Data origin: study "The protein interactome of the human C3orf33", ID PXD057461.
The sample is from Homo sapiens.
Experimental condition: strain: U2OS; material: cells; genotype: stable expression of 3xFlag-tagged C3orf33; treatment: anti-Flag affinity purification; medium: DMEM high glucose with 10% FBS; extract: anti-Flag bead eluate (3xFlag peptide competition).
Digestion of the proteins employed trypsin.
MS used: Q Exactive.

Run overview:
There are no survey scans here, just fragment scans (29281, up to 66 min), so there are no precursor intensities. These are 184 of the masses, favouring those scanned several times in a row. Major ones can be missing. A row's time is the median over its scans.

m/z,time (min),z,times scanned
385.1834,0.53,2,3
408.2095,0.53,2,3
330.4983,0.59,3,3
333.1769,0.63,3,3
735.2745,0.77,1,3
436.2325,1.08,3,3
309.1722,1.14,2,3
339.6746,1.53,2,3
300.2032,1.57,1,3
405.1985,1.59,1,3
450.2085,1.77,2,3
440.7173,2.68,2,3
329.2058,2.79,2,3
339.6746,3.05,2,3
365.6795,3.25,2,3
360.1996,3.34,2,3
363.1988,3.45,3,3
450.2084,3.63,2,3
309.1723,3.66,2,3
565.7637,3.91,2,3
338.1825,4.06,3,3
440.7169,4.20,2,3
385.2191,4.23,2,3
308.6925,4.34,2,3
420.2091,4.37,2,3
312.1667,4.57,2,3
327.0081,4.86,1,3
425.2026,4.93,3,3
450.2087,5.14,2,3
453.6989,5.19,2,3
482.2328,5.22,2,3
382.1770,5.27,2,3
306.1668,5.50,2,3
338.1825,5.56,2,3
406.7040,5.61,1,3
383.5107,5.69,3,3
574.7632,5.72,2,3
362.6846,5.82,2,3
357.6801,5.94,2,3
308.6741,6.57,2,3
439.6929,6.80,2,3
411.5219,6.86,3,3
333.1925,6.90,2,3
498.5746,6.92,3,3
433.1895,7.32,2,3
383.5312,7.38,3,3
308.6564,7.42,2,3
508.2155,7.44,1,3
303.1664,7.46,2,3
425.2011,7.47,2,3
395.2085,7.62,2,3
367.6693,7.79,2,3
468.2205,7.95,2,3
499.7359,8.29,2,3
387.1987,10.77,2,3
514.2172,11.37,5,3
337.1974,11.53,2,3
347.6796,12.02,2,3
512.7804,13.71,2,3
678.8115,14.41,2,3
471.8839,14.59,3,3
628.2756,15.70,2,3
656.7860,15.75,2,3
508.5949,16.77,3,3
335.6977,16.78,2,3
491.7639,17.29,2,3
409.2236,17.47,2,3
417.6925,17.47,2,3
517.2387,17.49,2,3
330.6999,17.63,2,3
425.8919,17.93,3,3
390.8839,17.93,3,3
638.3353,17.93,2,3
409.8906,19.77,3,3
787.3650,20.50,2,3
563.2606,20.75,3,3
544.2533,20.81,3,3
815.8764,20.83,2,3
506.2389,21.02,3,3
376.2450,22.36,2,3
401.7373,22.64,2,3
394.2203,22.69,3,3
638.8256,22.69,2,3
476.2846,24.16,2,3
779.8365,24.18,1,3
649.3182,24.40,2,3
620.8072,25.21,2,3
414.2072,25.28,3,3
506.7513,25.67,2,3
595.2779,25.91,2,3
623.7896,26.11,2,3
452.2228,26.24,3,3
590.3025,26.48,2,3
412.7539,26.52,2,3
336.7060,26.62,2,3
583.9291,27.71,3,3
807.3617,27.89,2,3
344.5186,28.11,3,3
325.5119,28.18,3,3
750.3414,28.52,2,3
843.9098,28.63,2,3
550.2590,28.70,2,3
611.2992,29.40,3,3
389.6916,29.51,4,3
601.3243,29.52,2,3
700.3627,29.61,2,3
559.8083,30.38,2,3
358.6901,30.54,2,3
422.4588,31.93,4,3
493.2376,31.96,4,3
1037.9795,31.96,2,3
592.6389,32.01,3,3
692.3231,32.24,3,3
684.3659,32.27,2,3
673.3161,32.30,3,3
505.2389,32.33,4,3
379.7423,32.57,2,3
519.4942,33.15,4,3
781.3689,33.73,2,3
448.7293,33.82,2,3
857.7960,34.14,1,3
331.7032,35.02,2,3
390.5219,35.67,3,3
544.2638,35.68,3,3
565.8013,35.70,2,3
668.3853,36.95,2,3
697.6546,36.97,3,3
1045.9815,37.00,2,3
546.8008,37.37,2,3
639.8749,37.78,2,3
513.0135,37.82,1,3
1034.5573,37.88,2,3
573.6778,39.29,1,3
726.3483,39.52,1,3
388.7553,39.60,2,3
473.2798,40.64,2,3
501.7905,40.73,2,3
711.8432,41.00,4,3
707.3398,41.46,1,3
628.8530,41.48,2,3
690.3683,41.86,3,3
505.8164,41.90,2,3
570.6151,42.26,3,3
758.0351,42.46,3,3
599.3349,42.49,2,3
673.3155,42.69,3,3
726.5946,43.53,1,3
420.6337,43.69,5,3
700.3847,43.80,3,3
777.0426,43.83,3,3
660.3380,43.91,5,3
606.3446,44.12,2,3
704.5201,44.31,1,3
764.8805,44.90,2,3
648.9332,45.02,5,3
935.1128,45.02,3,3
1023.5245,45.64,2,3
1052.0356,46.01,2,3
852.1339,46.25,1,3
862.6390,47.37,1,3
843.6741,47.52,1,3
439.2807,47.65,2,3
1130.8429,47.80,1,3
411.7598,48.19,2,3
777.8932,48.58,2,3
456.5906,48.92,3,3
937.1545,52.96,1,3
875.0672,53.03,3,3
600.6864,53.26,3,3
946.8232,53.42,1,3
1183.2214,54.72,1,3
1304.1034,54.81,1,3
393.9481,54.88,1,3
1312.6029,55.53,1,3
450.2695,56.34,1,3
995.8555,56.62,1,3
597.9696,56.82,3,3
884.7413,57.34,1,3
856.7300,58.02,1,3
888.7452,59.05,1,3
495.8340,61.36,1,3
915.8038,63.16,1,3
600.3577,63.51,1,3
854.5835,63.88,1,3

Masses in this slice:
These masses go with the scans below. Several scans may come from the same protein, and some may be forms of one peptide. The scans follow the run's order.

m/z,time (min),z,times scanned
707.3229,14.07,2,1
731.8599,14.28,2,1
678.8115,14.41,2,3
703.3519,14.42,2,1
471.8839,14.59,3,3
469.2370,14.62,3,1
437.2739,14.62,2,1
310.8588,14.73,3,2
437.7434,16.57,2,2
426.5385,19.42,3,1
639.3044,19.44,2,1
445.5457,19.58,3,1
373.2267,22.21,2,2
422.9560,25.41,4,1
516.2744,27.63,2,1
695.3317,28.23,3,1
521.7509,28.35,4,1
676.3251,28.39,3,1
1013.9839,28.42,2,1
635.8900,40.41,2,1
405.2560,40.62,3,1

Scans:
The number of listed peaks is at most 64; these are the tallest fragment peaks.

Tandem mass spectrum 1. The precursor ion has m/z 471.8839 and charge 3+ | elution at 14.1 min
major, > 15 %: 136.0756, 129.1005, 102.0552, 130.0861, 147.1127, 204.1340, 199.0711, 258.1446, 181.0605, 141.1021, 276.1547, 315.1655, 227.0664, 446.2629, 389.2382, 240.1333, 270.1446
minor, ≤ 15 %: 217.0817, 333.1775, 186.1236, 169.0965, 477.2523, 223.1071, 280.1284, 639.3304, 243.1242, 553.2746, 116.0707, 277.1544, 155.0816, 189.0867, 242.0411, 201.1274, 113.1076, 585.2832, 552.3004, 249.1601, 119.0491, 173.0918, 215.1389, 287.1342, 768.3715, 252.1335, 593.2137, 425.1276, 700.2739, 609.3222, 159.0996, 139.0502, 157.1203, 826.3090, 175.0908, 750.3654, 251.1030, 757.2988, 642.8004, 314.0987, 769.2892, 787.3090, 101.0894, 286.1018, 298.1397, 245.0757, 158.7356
Rank 1: EDSEK[Carbamidomethyl]ESYLEK, probability 0.60 or EDSE[Carbamidomethyl]KESYLEK, probability 0.15
The doubt is over which residue is modified.
Fragment annotation (first sequence): imm. Y = 136.0756; y1-H2O = 129.1005; a1 = 102.0552; y1-NH3 = 130.0861; y1 = 147.1127; y2-H2O = 258.1446; y2 = 276.1547; int EK[Carbamidomethyl] = 315.1655; b2-H2O = 227.0664; y3 = 389.2382; a2 = 217.0817; y7++ = 477.2523; int SY-CO = 223.1071; y5 = 639.3304; int YL = 277.1544; y9++ = 585.2832; y4 = 552.3004; int YL-CO = 249.1601; y6 = 768.3715; y6-H2O = 750.3654; int SY = 251.1030; b6-H2O = 757.2988; y10++ = 642.8004; b3-H2O = 314.0987; b2 = 245.0757

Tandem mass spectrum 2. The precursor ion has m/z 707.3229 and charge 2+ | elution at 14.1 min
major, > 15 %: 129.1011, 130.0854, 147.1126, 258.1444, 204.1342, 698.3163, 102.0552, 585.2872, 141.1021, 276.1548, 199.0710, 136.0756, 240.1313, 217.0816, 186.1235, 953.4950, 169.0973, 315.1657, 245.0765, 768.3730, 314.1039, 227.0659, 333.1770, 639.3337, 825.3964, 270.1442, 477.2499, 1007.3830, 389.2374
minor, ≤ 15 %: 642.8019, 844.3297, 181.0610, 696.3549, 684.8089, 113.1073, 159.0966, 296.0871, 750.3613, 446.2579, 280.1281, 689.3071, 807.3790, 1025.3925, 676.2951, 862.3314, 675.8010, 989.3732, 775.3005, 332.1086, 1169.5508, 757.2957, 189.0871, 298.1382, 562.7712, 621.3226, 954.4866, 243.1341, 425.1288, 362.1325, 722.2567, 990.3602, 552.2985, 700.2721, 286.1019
Rank 1: EDSEKE[Carbamidomethyl]SYLEK, probability 0.45 or EDSEK[Carbamidomethyl]ESYLEK, probability 0.30
The doubt is over which residue is modified.
Fragment annotation (first sequence): y1-H2O = 129.1011; y1-NH3 = 130.0854; y1 = 147.1126; y2-H2O = 258.1444; prec-H2O++ = 698.3163; a1 = 102.0552; y9++ = 585.2872; y2 = 276.1548; imm. Y = 136.0756; a2 = 217.0816; y7 = 953.4950; int KE[Carbamidomethyl] = 315.1657; b2 = 245.0765; b2-H2O = 227.0659; y5 = 639.3337; y6 = 825.3964; y7++ = 477.2499; b8-H2O = 1007.3830; y3 = 389.2374; y10++ = 642.8019; b7-H2O = 844.3297; y6-H2O = 807.3790; b8 = 1025.3925; b7 = 862.3314; b6 = 775.3005; b3 = 332.1086; b6-H2O = 757.2957; y5-H2O = 621.3226; int LE = 243.1341; y4 = 552.2985

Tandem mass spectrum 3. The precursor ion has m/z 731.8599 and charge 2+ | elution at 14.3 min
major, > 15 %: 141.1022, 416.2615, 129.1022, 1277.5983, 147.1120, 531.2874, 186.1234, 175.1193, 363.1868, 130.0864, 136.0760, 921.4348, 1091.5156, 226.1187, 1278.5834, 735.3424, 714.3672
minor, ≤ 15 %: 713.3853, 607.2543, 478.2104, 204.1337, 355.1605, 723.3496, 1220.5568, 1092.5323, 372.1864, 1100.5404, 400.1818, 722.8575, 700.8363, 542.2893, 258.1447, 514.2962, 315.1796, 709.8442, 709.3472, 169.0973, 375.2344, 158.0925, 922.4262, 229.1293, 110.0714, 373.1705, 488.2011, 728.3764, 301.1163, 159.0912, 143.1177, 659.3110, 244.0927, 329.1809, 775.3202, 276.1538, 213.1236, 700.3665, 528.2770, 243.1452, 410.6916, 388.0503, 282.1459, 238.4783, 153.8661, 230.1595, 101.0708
Rank 1: [Carbamidomethyl]-KGEGIWKEDSEK, probability 0.75 or K[Carbamidomethyl]GEGIWKEDSEK, probability 0.15
The doubt is over which residue is modified.
Fragment annotation (first sequence): y1-H2O = 129.1022; y11 = 1277.5983; y1 = 147.1120; b1 = 186.1234; y3 = 363.1868; y1-NH3 = 130.0864; y7 = 921.4348; y9 = 1091.5156; b2-NH3 = 226.1187; y6 = 735.3424; y5 = 607.2543; y4 = 478.2104; b3-NH3 = 355.1605; prec-NH3++ = 723.3496; y10 = 1220.5568; b3 = 372.1864; b9 = 1100.5404; prec-H2O++ = 722.8575; b5 = 542.2893; y2-H2O = 258.1447; a5 = 514.2962; int WK = 315.1796; int KED = 373.1705; b6 = 728.3764; imm. W = 159.0912; int GEG = 244.0927; y2 = 276.1538; b2 = 243.1452

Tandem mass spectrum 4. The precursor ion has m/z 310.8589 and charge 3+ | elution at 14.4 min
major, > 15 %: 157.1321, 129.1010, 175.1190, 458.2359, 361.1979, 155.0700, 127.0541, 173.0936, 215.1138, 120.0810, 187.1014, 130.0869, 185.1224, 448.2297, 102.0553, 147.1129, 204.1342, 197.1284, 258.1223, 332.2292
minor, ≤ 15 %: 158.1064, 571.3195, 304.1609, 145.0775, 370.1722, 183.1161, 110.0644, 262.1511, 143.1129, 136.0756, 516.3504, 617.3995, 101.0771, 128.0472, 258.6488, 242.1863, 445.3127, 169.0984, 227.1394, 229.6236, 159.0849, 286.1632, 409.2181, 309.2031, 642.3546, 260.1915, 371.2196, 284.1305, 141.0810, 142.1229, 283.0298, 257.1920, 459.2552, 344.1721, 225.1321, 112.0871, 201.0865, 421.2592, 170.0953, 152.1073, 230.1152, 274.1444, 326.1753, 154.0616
Rank 1: AELTALK[Carbamidomethyl]K, probability 0.40
Fragment annotation: y1-H2O = 129.1010; a2 = 173.0936; y1-NH3 = 130.0869; imm. E = 102.0553; y1 = 147.1129; y2 = 332.2292; y2-NH3++ = 158.1064; y4 = 516.3504; y5 = 617.3995; y3 = 445.3127; y5++ = 309.2031; b2 = 201.0865; y7-H2O++ = 421.2592

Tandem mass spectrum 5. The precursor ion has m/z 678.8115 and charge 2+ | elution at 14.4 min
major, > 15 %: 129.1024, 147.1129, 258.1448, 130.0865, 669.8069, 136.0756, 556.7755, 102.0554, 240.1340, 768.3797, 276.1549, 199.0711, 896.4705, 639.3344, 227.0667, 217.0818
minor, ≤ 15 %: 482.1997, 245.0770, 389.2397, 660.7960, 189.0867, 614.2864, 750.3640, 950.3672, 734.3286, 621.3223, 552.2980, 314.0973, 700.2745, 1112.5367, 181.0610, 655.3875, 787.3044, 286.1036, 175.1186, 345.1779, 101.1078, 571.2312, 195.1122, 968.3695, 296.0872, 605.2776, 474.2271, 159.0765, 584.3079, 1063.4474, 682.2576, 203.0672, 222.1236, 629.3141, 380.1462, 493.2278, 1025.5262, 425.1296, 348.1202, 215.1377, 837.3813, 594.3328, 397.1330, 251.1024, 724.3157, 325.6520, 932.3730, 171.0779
Rank 1: EDSEKESYLEK, probability 0.99
Fragment annotation: y1-H2O = 129.1024; y1 = 147.1129; y2-H2O = 258.1448; y1-NH3 = 130.0865; prec-H2O++ = 669.8069; imm. Y = 136.0756; y9++ = 556.7755; a1 = 102.0554; y6 = 768.3797; y2 = 276.1549; y7 = 896.4705; y5 = 639.3344; b2-H2O = 227.0667; a2 = 217.0818; b2 = 245.0770; y3 = 389.2397; y10++ = 614.2864; y6-H2O = 750.3640; b8-H2O = 950.3672; y5-H2O = 621.3223; y4 = 552.2980; b3-H2O = 314.0973; b6-H2O = 700.2745; y9 = 1112.5367; b7-H2O = 787.3044; int SEK = 345.1779; imm. K = 101.1078; b5-H2O = 571.2312; b8 = 968.3695; y10-H2O++ = 605.2776; b9-H2O = 1063.4474; int DS = 203.0672; int ESY = 380.1462; int ESYL = 493.2278; y8 = 1025.5262; int SY = 251.1024

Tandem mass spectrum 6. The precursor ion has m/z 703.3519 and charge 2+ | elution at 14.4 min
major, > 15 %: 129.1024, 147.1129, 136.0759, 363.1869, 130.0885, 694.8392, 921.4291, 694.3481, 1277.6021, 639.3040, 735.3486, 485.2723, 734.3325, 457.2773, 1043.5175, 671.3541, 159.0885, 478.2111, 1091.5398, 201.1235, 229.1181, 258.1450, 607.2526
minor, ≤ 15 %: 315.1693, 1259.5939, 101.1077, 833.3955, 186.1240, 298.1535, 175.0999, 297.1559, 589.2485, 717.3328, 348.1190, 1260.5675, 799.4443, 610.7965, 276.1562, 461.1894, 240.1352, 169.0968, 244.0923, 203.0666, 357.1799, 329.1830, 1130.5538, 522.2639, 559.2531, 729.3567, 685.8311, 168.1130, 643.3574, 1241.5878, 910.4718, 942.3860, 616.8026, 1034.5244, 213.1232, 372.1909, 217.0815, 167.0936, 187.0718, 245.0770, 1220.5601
Rank 1: KGEGIWKEDSEK, probability 0.99
Fragment annotation: y1-H2O = 129.1024; y1 = 147.1129; y3 = 363.1869; y1-NH3 = 130.0885; prec-NH3++ = 694.8392; y7 = 921.4291; prec-H2O++ = 694.3481; y11 = 1277.6021; y11++ = 639.3040; y6 = 735.3486; b5 = 485.2723; a5 = 457.2773; b9 = 1043.5175; b6 = 671.3541; y4 = 478.2111; y9 = 1091.5398; y2-H2O = 258.1450; y5 = 607.2526; b3 = 315.1693; b11 = 1259.5939; a1 = 101.1077; b2 = 186.1240; b3-H2O = 297.1559; y5-H2O = 589.2485; y6-H2O = 717.3328; y11-NH3 = 1260.5675; b7 = 799.4443; y10++ = 610.7965; y2 = 276.1562; y4-NH3 = 461.1894; b2-NH3 = 169.0968; int GEG = 244.0923; int DS = 203.0666; int GEGI = 357.1799; b10 = 1130.5538; b9++ = 522.2639; int WKED = 559.2531; b2-H2O = 168.1130; a6 = 643.3574; b11-H2O = 1241.5878; b8-H2O = 910.4718; y8 = 1034.5244; b4 = 372.1909; int SE = 217.0815; int GE = 187.0718; int ED = 245.0770; y10 = 1220.5601

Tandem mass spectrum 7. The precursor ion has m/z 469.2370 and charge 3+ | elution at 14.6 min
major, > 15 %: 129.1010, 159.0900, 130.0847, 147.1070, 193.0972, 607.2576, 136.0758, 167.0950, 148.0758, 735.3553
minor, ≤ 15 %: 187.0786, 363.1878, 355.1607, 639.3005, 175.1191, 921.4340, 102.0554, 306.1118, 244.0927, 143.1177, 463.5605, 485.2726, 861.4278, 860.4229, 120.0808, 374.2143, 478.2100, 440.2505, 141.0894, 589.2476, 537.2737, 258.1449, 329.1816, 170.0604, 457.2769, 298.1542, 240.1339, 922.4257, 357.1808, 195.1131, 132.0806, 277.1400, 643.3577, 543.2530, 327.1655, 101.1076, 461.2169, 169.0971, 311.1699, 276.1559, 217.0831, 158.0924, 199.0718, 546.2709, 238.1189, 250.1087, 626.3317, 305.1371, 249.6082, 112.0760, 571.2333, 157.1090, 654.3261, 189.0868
The same neutral mass as scan 6, in a different charge state and at about the same time. Shared peaks include scan 6's b5, y2, y3, y4, y5, y6, y7 and y11++.
Rank 1: KGEGIWKEDSEK, probability 0.99
Fragment annotation: y1-H2O = 129.1010; imm. W = 159.0900; y1-NH3 = 130.0847; y5 = 607.2576; y6 = 735.3553; y3 = 363.1878; b4-NH3 = 355.1607; y11++ = 639.3005; y7 = 921.4340; imm. E = 102.0554; int GEG = 244.0927; prec-NH3+++ = 463.5605; b5 = 485.2726; y4 = 478.2100; y5-H2O = 589.2476; y9-H2O++ = 537.2737; y2-H2O = 258.1449; a5 = 457.2769; a1 = 101.1076; y7++ = 461.2169; b2-NH3 = 169.0971; y2 = 276.1559; y9++ = 546.2709; b6-NH3 = 654.3261

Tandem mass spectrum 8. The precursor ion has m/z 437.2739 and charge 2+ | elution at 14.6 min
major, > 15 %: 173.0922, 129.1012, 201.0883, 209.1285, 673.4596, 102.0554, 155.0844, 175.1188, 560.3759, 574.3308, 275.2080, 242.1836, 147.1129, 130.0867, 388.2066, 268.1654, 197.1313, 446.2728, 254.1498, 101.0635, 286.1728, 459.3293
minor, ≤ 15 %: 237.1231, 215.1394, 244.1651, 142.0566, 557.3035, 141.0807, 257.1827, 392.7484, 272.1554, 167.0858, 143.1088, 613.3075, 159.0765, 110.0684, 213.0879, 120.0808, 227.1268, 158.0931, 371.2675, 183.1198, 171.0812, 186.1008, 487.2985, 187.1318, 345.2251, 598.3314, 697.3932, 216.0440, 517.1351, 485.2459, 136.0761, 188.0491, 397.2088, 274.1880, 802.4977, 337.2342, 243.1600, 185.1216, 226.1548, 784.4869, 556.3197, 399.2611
Rank 1: AELTALKK, probability 0.99
Fragment annotation: a2 = 173.0922; y1-H2O = 129.1012; b2 = 201.0883; y6 = 673.4596; imm. E = 102.0554; y5 = 560.3759; y2 = 275.2080; y1 = 147.1129; y1-NH3 = 130.0867; a3 = 286.1728; y4 = 459.3293; y7-H2O++ = 392.7484; y3-NH3 = 371.2675; b4-H2O = 397.2088; y7 = 802.4977; y6++ = 337.2342; y7-H2O = 784.4869; int LTAL = 399.2611

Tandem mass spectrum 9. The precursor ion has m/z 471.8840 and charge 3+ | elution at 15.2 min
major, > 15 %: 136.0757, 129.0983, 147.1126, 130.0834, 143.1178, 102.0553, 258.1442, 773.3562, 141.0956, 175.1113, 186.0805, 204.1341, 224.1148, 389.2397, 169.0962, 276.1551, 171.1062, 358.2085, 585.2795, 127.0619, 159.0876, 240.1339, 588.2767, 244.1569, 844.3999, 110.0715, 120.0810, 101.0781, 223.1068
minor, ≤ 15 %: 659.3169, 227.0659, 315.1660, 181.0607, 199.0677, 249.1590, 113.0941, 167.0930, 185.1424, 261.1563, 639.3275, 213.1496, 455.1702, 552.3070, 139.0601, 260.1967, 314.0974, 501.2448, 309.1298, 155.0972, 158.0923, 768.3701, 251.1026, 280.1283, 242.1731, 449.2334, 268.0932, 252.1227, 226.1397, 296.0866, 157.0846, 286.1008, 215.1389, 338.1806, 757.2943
Rank 1: EDSE[Carbamidomethyl]KESYLEK, probability 0.40 or EDSEK[Carbamidomethyl]ESYLEK, probability 0.30 or EDSEKE[Carbamidomethyl]SYLEK, probability 0.05
The doubt is over which residue is modified.
Fragment annotation (first sequence): imm. Y = 136.0757; y1 = 147.1126; a1 = 102.0553; y2-H2O = 258.1442; y3 = 389.2397; y2 = 276.1551; y9++ = 585.2795; b2-H2O = 227.0659; y5 = 639.3275; y4 = 552.3070; b3-H2O = 314.0974; y6 = 768.3701; b6-H2O = 757.2943

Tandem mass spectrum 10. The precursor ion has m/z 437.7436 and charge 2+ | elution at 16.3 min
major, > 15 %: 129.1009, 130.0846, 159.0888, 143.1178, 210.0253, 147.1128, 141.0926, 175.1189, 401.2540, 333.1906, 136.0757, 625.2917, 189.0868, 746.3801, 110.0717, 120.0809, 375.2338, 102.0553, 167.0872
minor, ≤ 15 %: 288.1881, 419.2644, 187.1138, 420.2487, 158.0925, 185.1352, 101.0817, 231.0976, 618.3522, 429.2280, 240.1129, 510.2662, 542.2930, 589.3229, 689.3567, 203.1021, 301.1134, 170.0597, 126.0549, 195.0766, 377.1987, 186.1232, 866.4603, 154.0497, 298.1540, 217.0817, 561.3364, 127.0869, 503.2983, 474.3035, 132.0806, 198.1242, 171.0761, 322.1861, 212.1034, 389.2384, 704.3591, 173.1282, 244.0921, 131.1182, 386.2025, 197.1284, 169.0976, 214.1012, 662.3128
Against scan 6, this peptide measures about 531.22 Da lighter. Recurring here: that scan's b2 and y1. Shifted by that mass: that scan's y8 to 503.2983 (y4 here), y10 to 689.3567 (y5 here), y11 to 746.3801 (y6 here).
Rank 1: KGE[Carbamidomethyl]GIWK, probability 0.70
Fragment annotation: y1-H2O = 129.1009; y1-NH3 = 130.0846; imm. W = 159.0888; y1 = 147.1128; y2 = 333.1906; y6 = 746.3801; prec-NH3++ = 429.2280; b5 = 542.2930; y5 = 689.3567; int GE[Carbamidomethyl]G = 301.1134; b2 = 186.1232; y4 = 503.2983; b2-NH3 = 169.0976

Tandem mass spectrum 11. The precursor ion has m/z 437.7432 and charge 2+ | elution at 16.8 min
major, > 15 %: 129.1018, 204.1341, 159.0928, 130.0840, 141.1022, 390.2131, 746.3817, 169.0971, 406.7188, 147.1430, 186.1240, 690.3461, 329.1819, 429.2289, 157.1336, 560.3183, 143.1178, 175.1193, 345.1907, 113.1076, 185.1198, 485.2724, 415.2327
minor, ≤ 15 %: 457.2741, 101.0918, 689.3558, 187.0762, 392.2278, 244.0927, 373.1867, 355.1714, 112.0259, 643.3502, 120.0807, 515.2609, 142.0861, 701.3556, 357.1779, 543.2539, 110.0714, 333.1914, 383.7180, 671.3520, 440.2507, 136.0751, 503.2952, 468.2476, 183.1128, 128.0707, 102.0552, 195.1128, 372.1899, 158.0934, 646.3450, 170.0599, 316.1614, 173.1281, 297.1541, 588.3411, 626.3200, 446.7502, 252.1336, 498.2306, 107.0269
Rank 1: unknown

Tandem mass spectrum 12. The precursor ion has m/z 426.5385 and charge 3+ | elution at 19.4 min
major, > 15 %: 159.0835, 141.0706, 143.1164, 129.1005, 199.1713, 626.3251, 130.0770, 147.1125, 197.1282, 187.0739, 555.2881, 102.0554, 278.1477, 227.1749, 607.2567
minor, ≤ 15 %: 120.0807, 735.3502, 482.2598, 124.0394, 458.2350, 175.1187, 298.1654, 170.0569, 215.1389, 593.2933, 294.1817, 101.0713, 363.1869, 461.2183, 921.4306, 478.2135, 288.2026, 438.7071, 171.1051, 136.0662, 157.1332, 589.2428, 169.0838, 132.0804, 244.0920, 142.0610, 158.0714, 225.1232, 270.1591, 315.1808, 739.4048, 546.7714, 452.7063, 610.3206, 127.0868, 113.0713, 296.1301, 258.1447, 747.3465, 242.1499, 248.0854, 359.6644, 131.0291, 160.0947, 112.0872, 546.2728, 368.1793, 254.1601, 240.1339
Relative to scan 7, this peptide measures about 128.10 Da lighter. Shared peaks include scan 7's y3, y4, y5, y6, y7, y7++ and y9++.
Rank 1: GEGIWKEDSEK, probability 0.99
Fragment annotation: y1-H2O = 129.1005; y1 = 147.1125; b2 = 187.0739; imm. E = 102.0554; y5 = 607.2567; y6 = 735.3502; y3 = 363.1869; y7++ = 461.2183; y7 = 921.4306; y4 = 478.2135; y5-H2O = 589.2428; b3 = 244.0920; y9++ M+1 = 546.7714; y7-NH3++ = 452.7063; y2-H2O = 258.1447; y6-NH3++ = 359.6644; y9++ = 546.2728; y6++ = 368.1793

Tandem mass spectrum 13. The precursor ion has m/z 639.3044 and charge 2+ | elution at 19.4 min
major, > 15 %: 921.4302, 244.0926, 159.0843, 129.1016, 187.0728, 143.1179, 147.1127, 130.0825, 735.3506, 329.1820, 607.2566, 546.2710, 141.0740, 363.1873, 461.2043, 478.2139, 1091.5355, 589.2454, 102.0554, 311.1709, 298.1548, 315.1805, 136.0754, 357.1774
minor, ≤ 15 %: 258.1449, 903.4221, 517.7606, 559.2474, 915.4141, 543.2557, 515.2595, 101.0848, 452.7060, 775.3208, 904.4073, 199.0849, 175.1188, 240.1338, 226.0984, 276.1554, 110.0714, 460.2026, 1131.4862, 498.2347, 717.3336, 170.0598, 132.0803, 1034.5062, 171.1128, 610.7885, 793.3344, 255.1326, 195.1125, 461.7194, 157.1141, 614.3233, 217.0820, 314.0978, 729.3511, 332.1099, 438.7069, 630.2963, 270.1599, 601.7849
Same neutral mass as scan 12, in a different charge state and at about the same time. Shared peaks include that scan's b3, y1, y3, y4, y5, y6, y7 and y9++.
Rank 1: GEGIWKEDSEK, probability 0.99
Fragment annotation: y7 = 921.4302; b3 = 244.0926; y1-H2O = 129.1016; b2 = 187.0728; int GI-CO = 143.1179; y1 = 147.1127; y6 = 735.3506; a4 = 329.1820; y5 = 607.2566; y9++ = 546.2710; y3 = 363.1873; y4 = 478.2139; y9 = 1091.5355; y5-H2O = 589.2454; imm. E = 102.0554; int WK = 315.1805; b4 = 357.1774; y2-H2O = 258.1449; y7-H2O = 903.4221; y8++ = 517.7606; int WKED = 559.2474; b8 = 915.4141; b5 = 543.2557; a5 = 515.2595; y7-NH3++ = 452.7060; y7-NH3 = 904.4073; y2 = 276.1554; y4-H2O = 460.2026; b10 = 1131.4862; y6-H2O = 717.3336; y8 = 1034.5062; int GI = 171.1128; y10++ = 610.7885; int SE = 217.0820; int EDS-H2O = 314.0978; int EDS = 332.1099; prec-H2O++ = 630.2963; y10-H2O++ = 601.7849

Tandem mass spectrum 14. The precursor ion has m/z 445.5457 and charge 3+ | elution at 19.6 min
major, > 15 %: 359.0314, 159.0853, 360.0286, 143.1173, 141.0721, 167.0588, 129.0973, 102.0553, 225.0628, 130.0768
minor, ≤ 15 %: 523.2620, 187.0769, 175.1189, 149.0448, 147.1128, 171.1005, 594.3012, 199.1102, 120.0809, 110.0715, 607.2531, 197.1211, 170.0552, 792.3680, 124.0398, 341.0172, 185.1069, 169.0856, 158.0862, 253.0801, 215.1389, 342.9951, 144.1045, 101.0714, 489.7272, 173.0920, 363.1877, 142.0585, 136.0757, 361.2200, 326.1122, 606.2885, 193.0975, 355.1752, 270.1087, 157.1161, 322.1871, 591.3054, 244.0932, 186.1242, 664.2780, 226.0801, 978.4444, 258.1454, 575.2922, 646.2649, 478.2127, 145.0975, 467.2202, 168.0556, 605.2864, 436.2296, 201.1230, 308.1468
Rank 1: GEGIWKE[Carbamidomethyl]DSEK, probability 0.35
Fragment annotation: imm. E = 102.0553; y1 = 147.1128; y6 = 792.3680; y7++ = 489.7272; y3-H2O++ = 173.0920; y3 = 363.1877; b3 = 244.0932; y5 = 664.2780; b3-H2O = 226.0801; y7 = 978.4444; y2-H2O = 258.1454; y5-H2O = 646.2649; y4 = 478.2127

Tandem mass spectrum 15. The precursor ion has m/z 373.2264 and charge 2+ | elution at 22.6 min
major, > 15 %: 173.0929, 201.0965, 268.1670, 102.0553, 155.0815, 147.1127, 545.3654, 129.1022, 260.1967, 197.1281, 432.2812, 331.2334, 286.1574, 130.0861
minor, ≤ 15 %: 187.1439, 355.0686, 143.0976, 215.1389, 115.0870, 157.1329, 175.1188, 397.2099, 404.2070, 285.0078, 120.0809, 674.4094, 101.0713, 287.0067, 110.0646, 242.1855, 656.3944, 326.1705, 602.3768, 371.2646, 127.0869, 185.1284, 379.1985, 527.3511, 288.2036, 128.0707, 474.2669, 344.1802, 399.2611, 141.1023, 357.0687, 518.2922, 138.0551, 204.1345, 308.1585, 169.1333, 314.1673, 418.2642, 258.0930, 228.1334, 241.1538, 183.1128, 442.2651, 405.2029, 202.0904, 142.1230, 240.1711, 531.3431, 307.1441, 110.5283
Relative to scan 8, the neutral mass is about 128.10 Da lighter. Recurring here: scan 8's y1. Shifted by that mass: that scan's y4 to 331.2334 (y3 here), y5 to 432.2812 (y4 here), y6 to 545.3654 (y5 here), y7 to 674.4094 (y6 here).
Rank 1: AELTALK, probability 0.99
Fragment annotation: a2 = 173.0929; imm. E = 102.0553; y1 = 147.1127; y5 = 545.3654; y1-H2O = 129.1022; y2 = 260.1967; y4 = 432.2812; y3 = 331.2334; y1-NH3 = 130.0861; b4-H2O = 397.2099; y6 = 674.4094; y2-H2O = 242.1855; y6-H2O = 656.3944; int ELT-H2O = 326.1705; y5-H2O = 527.3511; int ELT = 344.1802; int LTAL = 399.2611; b3 = 314.1673

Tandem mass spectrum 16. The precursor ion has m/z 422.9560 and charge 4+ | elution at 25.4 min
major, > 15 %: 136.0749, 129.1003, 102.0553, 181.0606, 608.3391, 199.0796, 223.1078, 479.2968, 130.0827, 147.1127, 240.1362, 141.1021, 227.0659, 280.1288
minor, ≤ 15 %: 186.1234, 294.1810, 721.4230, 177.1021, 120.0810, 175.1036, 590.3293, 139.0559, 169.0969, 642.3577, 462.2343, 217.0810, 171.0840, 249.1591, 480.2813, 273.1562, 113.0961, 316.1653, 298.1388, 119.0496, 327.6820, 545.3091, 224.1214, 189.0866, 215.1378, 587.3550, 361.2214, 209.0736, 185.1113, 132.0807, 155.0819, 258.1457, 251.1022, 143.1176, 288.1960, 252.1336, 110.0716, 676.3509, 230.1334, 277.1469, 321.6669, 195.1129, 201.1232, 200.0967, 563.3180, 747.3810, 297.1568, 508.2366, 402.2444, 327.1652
Rank 1: EDSEKESYLEK[Carbamidomethyl]FK, probability 0.40
Fragment annotation: imm. Y = 136.0749; a1 = 102.0553; y4 = 608.3391; y3 = 479.2968; y1 = 147.1127; b2-H2O = 227.0659; y2 = 294.1810; y5 = 721.4230; imm. F = 120.0810; y4-H2O = 590.3293; int EK[Carbamidomethyl]F = 462.2343; a2 = 217.0810; int KESY = 508.2366

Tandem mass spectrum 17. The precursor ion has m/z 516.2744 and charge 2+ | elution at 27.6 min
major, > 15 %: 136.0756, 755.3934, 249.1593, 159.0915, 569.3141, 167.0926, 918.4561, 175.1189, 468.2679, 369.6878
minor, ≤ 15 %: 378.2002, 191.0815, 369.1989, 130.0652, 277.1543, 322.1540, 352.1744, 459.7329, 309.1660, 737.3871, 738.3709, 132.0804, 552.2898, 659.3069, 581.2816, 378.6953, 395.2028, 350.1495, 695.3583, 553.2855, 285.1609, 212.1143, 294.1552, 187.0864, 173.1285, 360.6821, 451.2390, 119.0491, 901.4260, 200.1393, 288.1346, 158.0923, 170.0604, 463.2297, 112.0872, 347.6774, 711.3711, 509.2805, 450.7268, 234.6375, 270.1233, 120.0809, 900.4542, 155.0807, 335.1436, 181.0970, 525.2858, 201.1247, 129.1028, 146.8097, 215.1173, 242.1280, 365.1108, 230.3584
Rank 1: IYWTVH[Carbamidomethyl]R, probability 0.75
Fragment annotation: imm. Y = 136.0756; y5 = 755.3934; a2 = 249.1593; imm. W = 159.0915; y4 = 569.3141; y6 = 918.4561; y1 = 175.1189; y3 = 468.2679; y5-NH3++ = 369.6878; y5++ = 378.2002; y2 = 369.1989; b2 = 277.1543; int YW-CO = 322.1540; y2-NH3 = 352.1744; y6++ = 459.7329; y5-H2O = 737.3871; y5-NH3 = 738.3709; y4-NH3 = 552.2898; int WTVH[Carbamidomethyl] = 581.2816; int TVH[Carbamidomethyl] = 395.2028; int YW = 350.1495; y4++ = 285.1609; int VH[Carbamidomethyl] = 294.1552; int TV-CO = 173.1285; y3-NH3 = 451.2390; y6-NH3 = 901.4260; int WT = 288.1346; y1-NH3 = 158.0923; b3 = 463.2297; imm. R-NH3 = 112.0872; y6-H2O++ = 450.7268; int WT-H2O = 270.1233; y6-H2O = 900.4542; int TV = 201.1247

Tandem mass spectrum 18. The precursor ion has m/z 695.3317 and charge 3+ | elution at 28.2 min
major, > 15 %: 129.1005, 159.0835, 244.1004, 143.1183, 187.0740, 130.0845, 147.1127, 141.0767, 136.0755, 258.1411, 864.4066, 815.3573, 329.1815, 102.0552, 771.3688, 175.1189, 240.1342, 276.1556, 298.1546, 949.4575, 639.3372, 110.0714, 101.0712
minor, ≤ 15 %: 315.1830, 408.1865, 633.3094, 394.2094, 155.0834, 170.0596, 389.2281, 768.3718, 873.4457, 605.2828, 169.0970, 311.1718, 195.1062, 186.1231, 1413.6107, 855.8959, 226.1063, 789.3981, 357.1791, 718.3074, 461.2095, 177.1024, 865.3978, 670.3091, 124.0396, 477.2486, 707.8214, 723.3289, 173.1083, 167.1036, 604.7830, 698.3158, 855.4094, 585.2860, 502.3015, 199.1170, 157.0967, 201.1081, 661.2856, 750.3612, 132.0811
Relative to scan 5, the neutral mass is about 727.36 Da heavier. The peaks in common include that scan's y1, y2, y5 and y6.
Rank 1: GEGIWKEDSEK[Carbamidomethyl]ESYLEK, probability 0.60 or GEGIWKEDSE[Carbamidomethyl]KESYLEK, probability 0.10
The doubt is over which residue is modified.
Fragment annotation (first sequence): y1-H2O = 129.1005; b2 = 187.0740; y1-NH3 = 130.0845; y1 = 147.1127; imm. Y = 136.0755; y2-H2O = 258.1411; y13++ = 864.4066; a4 = 329.1815; imm. E = 102.0552; y12++ = 771.3688; y2 = 276.1556; y15++ = 949.4575; y5 = 639.3372; y15+++ = 633.3094; y6 = 768.3718; y11 = 1413.6107; y13-NH3++ = 855.8959; b4 = 357.1791; y7++ = 477.2486; b12++ = 723.3289; y11-H2O++ = 698.3158; y13-H2O++ = 855.4094; y9++ = 585.2860; y6-H2O = 750.3612

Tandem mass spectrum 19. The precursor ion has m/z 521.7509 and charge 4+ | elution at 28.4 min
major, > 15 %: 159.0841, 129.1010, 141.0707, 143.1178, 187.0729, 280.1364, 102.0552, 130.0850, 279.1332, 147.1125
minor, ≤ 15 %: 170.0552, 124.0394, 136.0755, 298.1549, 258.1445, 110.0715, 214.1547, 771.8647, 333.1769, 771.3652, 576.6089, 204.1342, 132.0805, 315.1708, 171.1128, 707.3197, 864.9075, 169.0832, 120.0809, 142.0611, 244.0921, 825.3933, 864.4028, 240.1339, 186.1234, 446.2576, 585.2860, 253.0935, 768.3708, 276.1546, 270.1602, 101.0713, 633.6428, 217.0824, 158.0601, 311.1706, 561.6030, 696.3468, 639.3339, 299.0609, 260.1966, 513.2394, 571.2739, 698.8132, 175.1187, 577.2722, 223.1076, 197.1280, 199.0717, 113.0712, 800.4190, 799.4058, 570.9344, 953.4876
Rank 1: GEGIWKEDSEKESYLE[Carbamidomethyl]K, probability 0.45 or GEGIWKEDSEKE[Carbamidomethyl]SYLEK, probability 0.20 or GEGIWKEDSEK[Carbamidomethyl]ESYLEK, probability 0.05
The doubt is over which residue is modified.
Fragment annotation (first sequence): y1-H2O = 129.1010; b2 = 187.0729; imm. E = 102.0552; y1-NH3 = 130.0850; y1 = 147.1125; imm. Y = 136.0755; y12++ M+1 = 771.8647; y2 = 333.1769; y12++ = 771.3652; y13+++ = 576.6089; y2-H2O = 315.1708; y11++ = 707.3197; y13++ M+1 = 864.9075; b3 = 244.0921; y6 = 825.3933; y13++ = 864.4028; y3 = 446.2576; y9++ = 585.2860; y5 = 696.3468; y11-NH3++ = 698.8132; y7 = 953.4876

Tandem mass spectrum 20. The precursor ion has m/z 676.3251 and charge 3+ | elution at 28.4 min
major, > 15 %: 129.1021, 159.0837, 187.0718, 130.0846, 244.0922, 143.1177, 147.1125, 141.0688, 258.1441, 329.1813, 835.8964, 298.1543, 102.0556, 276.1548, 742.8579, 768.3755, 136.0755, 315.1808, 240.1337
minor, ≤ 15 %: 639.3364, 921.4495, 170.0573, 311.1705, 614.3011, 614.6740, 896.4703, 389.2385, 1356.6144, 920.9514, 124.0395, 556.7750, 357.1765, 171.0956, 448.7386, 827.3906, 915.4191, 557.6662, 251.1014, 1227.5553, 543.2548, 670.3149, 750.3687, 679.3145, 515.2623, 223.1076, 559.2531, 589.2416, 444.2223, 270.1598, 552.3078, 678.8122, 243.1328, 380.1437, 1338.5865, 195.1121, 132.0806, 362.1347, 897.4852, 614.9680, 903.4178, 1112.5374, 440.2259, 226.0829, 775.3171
Against scan 5, this peptide measures about 670.35 Da heavier. Shared peaks include that scan's y1, y2, y3, y5, y6, y7, y9 and y9++. Moved by the same mass: scan 5's b2 to 915.4191 (b8 here).
Rank 1: GEGIWKEDSEKESYLEK, probability 0.99
Fragment annotation: y1-H2O = 129.1021; b2 = 187.0718; y1-NH3 = 130.0846; b3 = 244.0922; y1 = 147.1125; y2-H2O = 258.1441; a4 = 329.1813; y13++ = 835.8964; imm. E = 102.0556; y2 = 276.1548; y12++ = 742.8579; y6 = 768.3755; imm. Y = 136.0755; int WK = 315.1808; y5 = 639.3364; y15++ M+1 = 921.4495; y15+++ = 614.3011; y7 = 896.4703; y3 = 389.2385; y11 = 1356.6144; y15++ = 920.9514; y9++ = 556.7750; b4 = 357.1765; y7++ = 448.7386; y13-NH3++ = 827.3906; b8 = 915.4191; int SY = 251.1014; b5 = 543.2548; prec-H2O+++ = 670.3149; y6-H2O = 750.3687; y11++ M+1 = 679.3145; a5 = 515.2623; int SY-CO = 223.1076; int WKED = 559.2531; int WKE = 444.2223; y11++ = 678.8122; int LE = 243.1328; int ESY = 380.1437; int ESY-H2O = 362.1347; y9 = 1112.5374; y7-NH3++ = 440.2259; b3-H2O = 226.0829

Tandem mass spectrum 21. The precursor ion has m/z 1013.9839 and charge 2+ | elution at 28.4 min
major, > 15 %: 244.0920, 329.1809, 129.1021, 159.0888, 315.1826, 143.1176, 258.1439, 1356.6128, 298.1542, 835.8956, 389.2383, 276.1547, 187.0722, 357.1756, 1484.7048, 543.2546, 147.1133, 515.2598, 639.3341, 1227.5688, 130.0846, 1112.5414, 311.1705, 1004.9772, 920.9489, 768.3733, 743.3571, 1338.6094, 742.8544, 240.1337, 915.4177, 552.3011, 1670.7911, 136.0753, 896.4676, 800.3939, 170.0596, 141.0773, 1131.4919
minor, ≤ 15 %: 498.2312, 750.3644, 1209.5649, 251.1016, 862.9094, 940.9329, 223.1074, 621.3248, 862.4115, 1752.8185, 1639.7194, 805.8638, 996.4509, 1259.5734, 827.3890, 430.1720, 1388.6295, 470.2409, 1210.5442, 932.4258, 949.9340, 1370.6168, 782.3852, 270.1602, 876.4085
Same neutral mass as scan 20, in a different charge state and at about the same time. Shared peaks include that scan's y5, y6, y7, y9, y11, y12++, y13++ and y15++.
Rank 1: GEGIWKEDSEKESYLEK, probability 0.99
Fragment annotation: b3 = 244.0920; a4 = 329.1809; y1-H2O = 129.1021; imm. W = 159.0888; int WK = 315.1826; y2-H2O = 258.1439; y11 = 1356.6128; y13++ = 835.8956; y3 = 389.2383; y2 = 276.1547; b2 = 187.0722; b4 = 357.1756; y12 = 1484.7048; b5 = 543.2546; y1 = 147.1133; a5 = 515.2598; y5 = 639.3341; y10 = 1227.5688; y1-NH3 = 130.0846; y9 = 1112.5414; prec-H2O++ = 1004.9772; y15++ = 920.9489; y6 = 768.3733; y12++ M+1 = 743.3571; y11-H2O = 1338.6094; y12++ = 742.8544; b8 = 915.4177; y4 = 552.3011; y13 = 1670.7911; imm. Y = 136.0753; y7 = 896.4676; b7 = 800.3939; b10 = 1131.4919; y6-H2O = 750.3644; y10-H2O = 1209.5649; int SY = 251.1016; b16++ = 940.9329; int SY-CO = 223.1074; y5-H2O = 621.3248; y13-NH3++ = 827.3890; b12 = 1388.6295; y10-NH3 = 1210.5442; b12-H2O = 1370.6168; b7-H2O = 782.3852; b15++ = 876.4085

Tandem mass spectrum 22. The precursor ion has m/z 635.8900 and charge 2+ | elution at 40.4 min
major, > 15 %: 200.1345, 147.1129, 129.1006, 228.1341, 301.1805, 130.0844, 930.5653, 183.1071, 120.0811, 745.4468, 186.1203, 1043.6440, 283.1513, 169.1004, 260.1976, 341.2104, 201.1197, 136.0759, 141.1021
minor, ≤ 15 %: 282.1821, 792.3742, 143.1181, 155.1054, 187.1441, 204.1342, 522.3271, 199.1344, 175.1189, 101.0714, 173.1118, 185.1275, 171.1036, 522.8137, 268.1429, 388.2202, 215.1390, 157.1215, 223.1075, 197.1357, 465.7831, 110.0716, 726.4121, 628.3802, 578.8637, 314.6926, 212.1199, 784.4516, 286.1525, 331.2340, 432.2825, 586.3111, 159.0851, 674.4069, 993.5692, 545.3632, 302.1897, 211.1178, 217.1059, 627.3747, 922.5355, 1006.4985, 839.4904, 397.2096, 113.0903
Relative to scan 15, this peptide measures about 525.33 Da heavier. Shared peaks include scan 15's y1, y2, y3, y4, y5 and y6. Shifted by that mass: that scan's b3 to 839.4904 (b7 here).
Rank 1: NLLK[Carbamidomethyl]AELTALK, probability 0.90
Fragment annotation: y1 = 147.1129; y1-H2O = 129.1006; b2 = 228.1341; y1-NH3 = 130.0844; y8 = 930.5653; y7 = 745.4468; y9 = 1043.6440; y2 = 260.1976; y9++ = 522.3271; y8++ = 465.7831; b6 = 726.4121; y10++ = 578.8637; y3 = 331.2340; y4 = 432.2825; y6 = 674.4069; b9-H2O = 993.5692; y5 = 545.3632; prec-NH3++ = 627.3747; b8-H2O = 922.5355; b7 = 839.4904

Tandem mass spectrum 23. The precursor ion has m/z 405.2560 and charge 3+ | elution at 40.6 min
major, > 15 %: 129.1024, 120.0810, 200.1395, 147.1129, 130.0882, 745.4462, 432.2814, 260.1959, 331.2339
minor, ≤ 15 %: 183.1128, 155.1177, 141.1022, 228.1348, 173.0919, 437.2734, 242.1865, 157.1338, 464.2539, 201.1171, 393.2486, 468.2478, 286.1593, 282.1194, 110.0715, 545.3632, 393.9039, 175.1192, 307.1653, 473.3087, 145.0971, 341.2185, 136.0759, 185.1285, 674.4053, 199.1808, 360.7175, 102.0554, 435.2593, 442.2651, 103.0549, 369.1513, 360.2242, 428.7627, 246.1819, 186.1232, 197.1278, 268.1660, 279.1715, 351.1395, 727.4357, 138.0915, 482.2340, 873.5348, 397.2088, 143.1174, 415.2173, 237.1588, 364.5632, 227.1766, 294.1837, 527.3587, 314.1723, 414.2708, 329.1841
Compared with scan 22, the neutral mass is about 57.02 Da lighter. The peaks in common include that scan's b2, y1, y2, y3, y4, y5, y6 and y7. Moved by the same mass, divided by the ion's charge: that scan's y8 to 873.5348, y8++ to 437.2734.
Rank 1: NLLKAELTALK, probability 0.99
Fragment annotation: y1-H2O = 129.1024; a2 = 200.1395; y1 = 147.1129; y1-NH3 = 130.0882; y7 = 745.4462; y4 = 432.2814; y2 = 260.1959; y3 = 331.2339; b2 = 228.1348; y8++ = 437.2734; y2-H2O = 242.1865; y5 = 545.3632; b3 = 341.2185; y6 = 674.4053; imm. E = 102.0554; b8++ = 442.2651; y8-NH3++ = 428.7627; y7-H2O = 727.4357; y8 = 873.5348; int AELT = 415.2173; y5-H2O = 527.3587; int AEL = 314.1723; y4-H2O = 414.2708; int KAE = 329.1841

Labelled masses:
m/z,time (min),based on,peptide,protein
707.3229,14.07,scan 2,EDSEKE[Carbamidomethyl]SYLEK (only a guess),"C3orf33, if the peptide is right"
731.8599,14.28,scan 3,[Carbamidomethyl]-KGEGIWKEDSEK (site uncertain),C3orf33
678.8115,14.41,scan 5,EDSEKESYLEK,C3orf33
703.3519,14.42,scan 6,KGEGIWKEDSEK,C3orf33
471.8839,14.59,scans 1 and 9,EDSEK[Carbamidomethyl]ESYLEK (uncertain),"C3orf33, if the peptide is right"
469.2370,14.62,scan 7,KGEGIWKEDSEK,C3orf33
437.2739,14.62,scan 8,AELTALKK,C3orf33
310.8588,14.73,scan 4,AELTALK[Carbamidomethyl]K (only a guess),"C3orf33, if the peptide is right"
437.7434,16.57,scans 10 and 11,KGE[Carbamidomethyl]GIWK (uncertain),"C3orf33, if the peptide is right"
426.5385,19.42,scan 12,GEGIWKEDSEK,C3orf33
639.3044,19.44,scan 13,GEGIWKEDSEK,C3orf33
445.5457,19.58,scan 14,GEGIWKE[Carbamidomethyl]DSEK (only a guess),"C3orf33, if the peptide is right"
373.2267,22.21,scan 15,AELTALK,C3orf33
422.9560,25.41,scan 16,EDSEKESYLEK[Carbamidomethyl]FK (only a guess),"C3orf33, if the peptide is right"
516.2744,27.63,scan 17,IYWTVH[Carbamidomethyl]R (uncertain),"C3orf33 (or a close relative), if the peptide is right"
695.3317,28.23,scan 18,GEGIWKEDSEK[Carbamidomethyl]ESYLEK (uncertain),"C3orf33, if the peptide is right"
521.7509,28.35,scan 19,GEGIWKEDSEKESYLE[Carbamidomethyl]K (only a guess),"C3orf33, if the peptide is right"
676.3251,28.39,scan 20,GEGIWKEDSEKESYLEK,C3orf33
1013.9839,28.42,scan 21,GEGIWKEDSEKESYLEK,C3orf33
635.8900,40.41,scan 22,NLLK[Carbamidomethyl]AELTALK,C3orf33
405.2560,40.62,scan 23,NLLKAELTALK,C3orf33

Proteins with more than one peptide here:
- Scans 3, 5, 6, 7, 8, 12, 13, 15, 20, 21, 22 and 23: 7 peptides of Protein C3orf33 (C3orf33, Q6P1S2). These scans cover residues 200-228 of its 294 residues. Scans 1, 2, 4, 9, 10, 14, 16, 17, 18 and 19 may belong here too.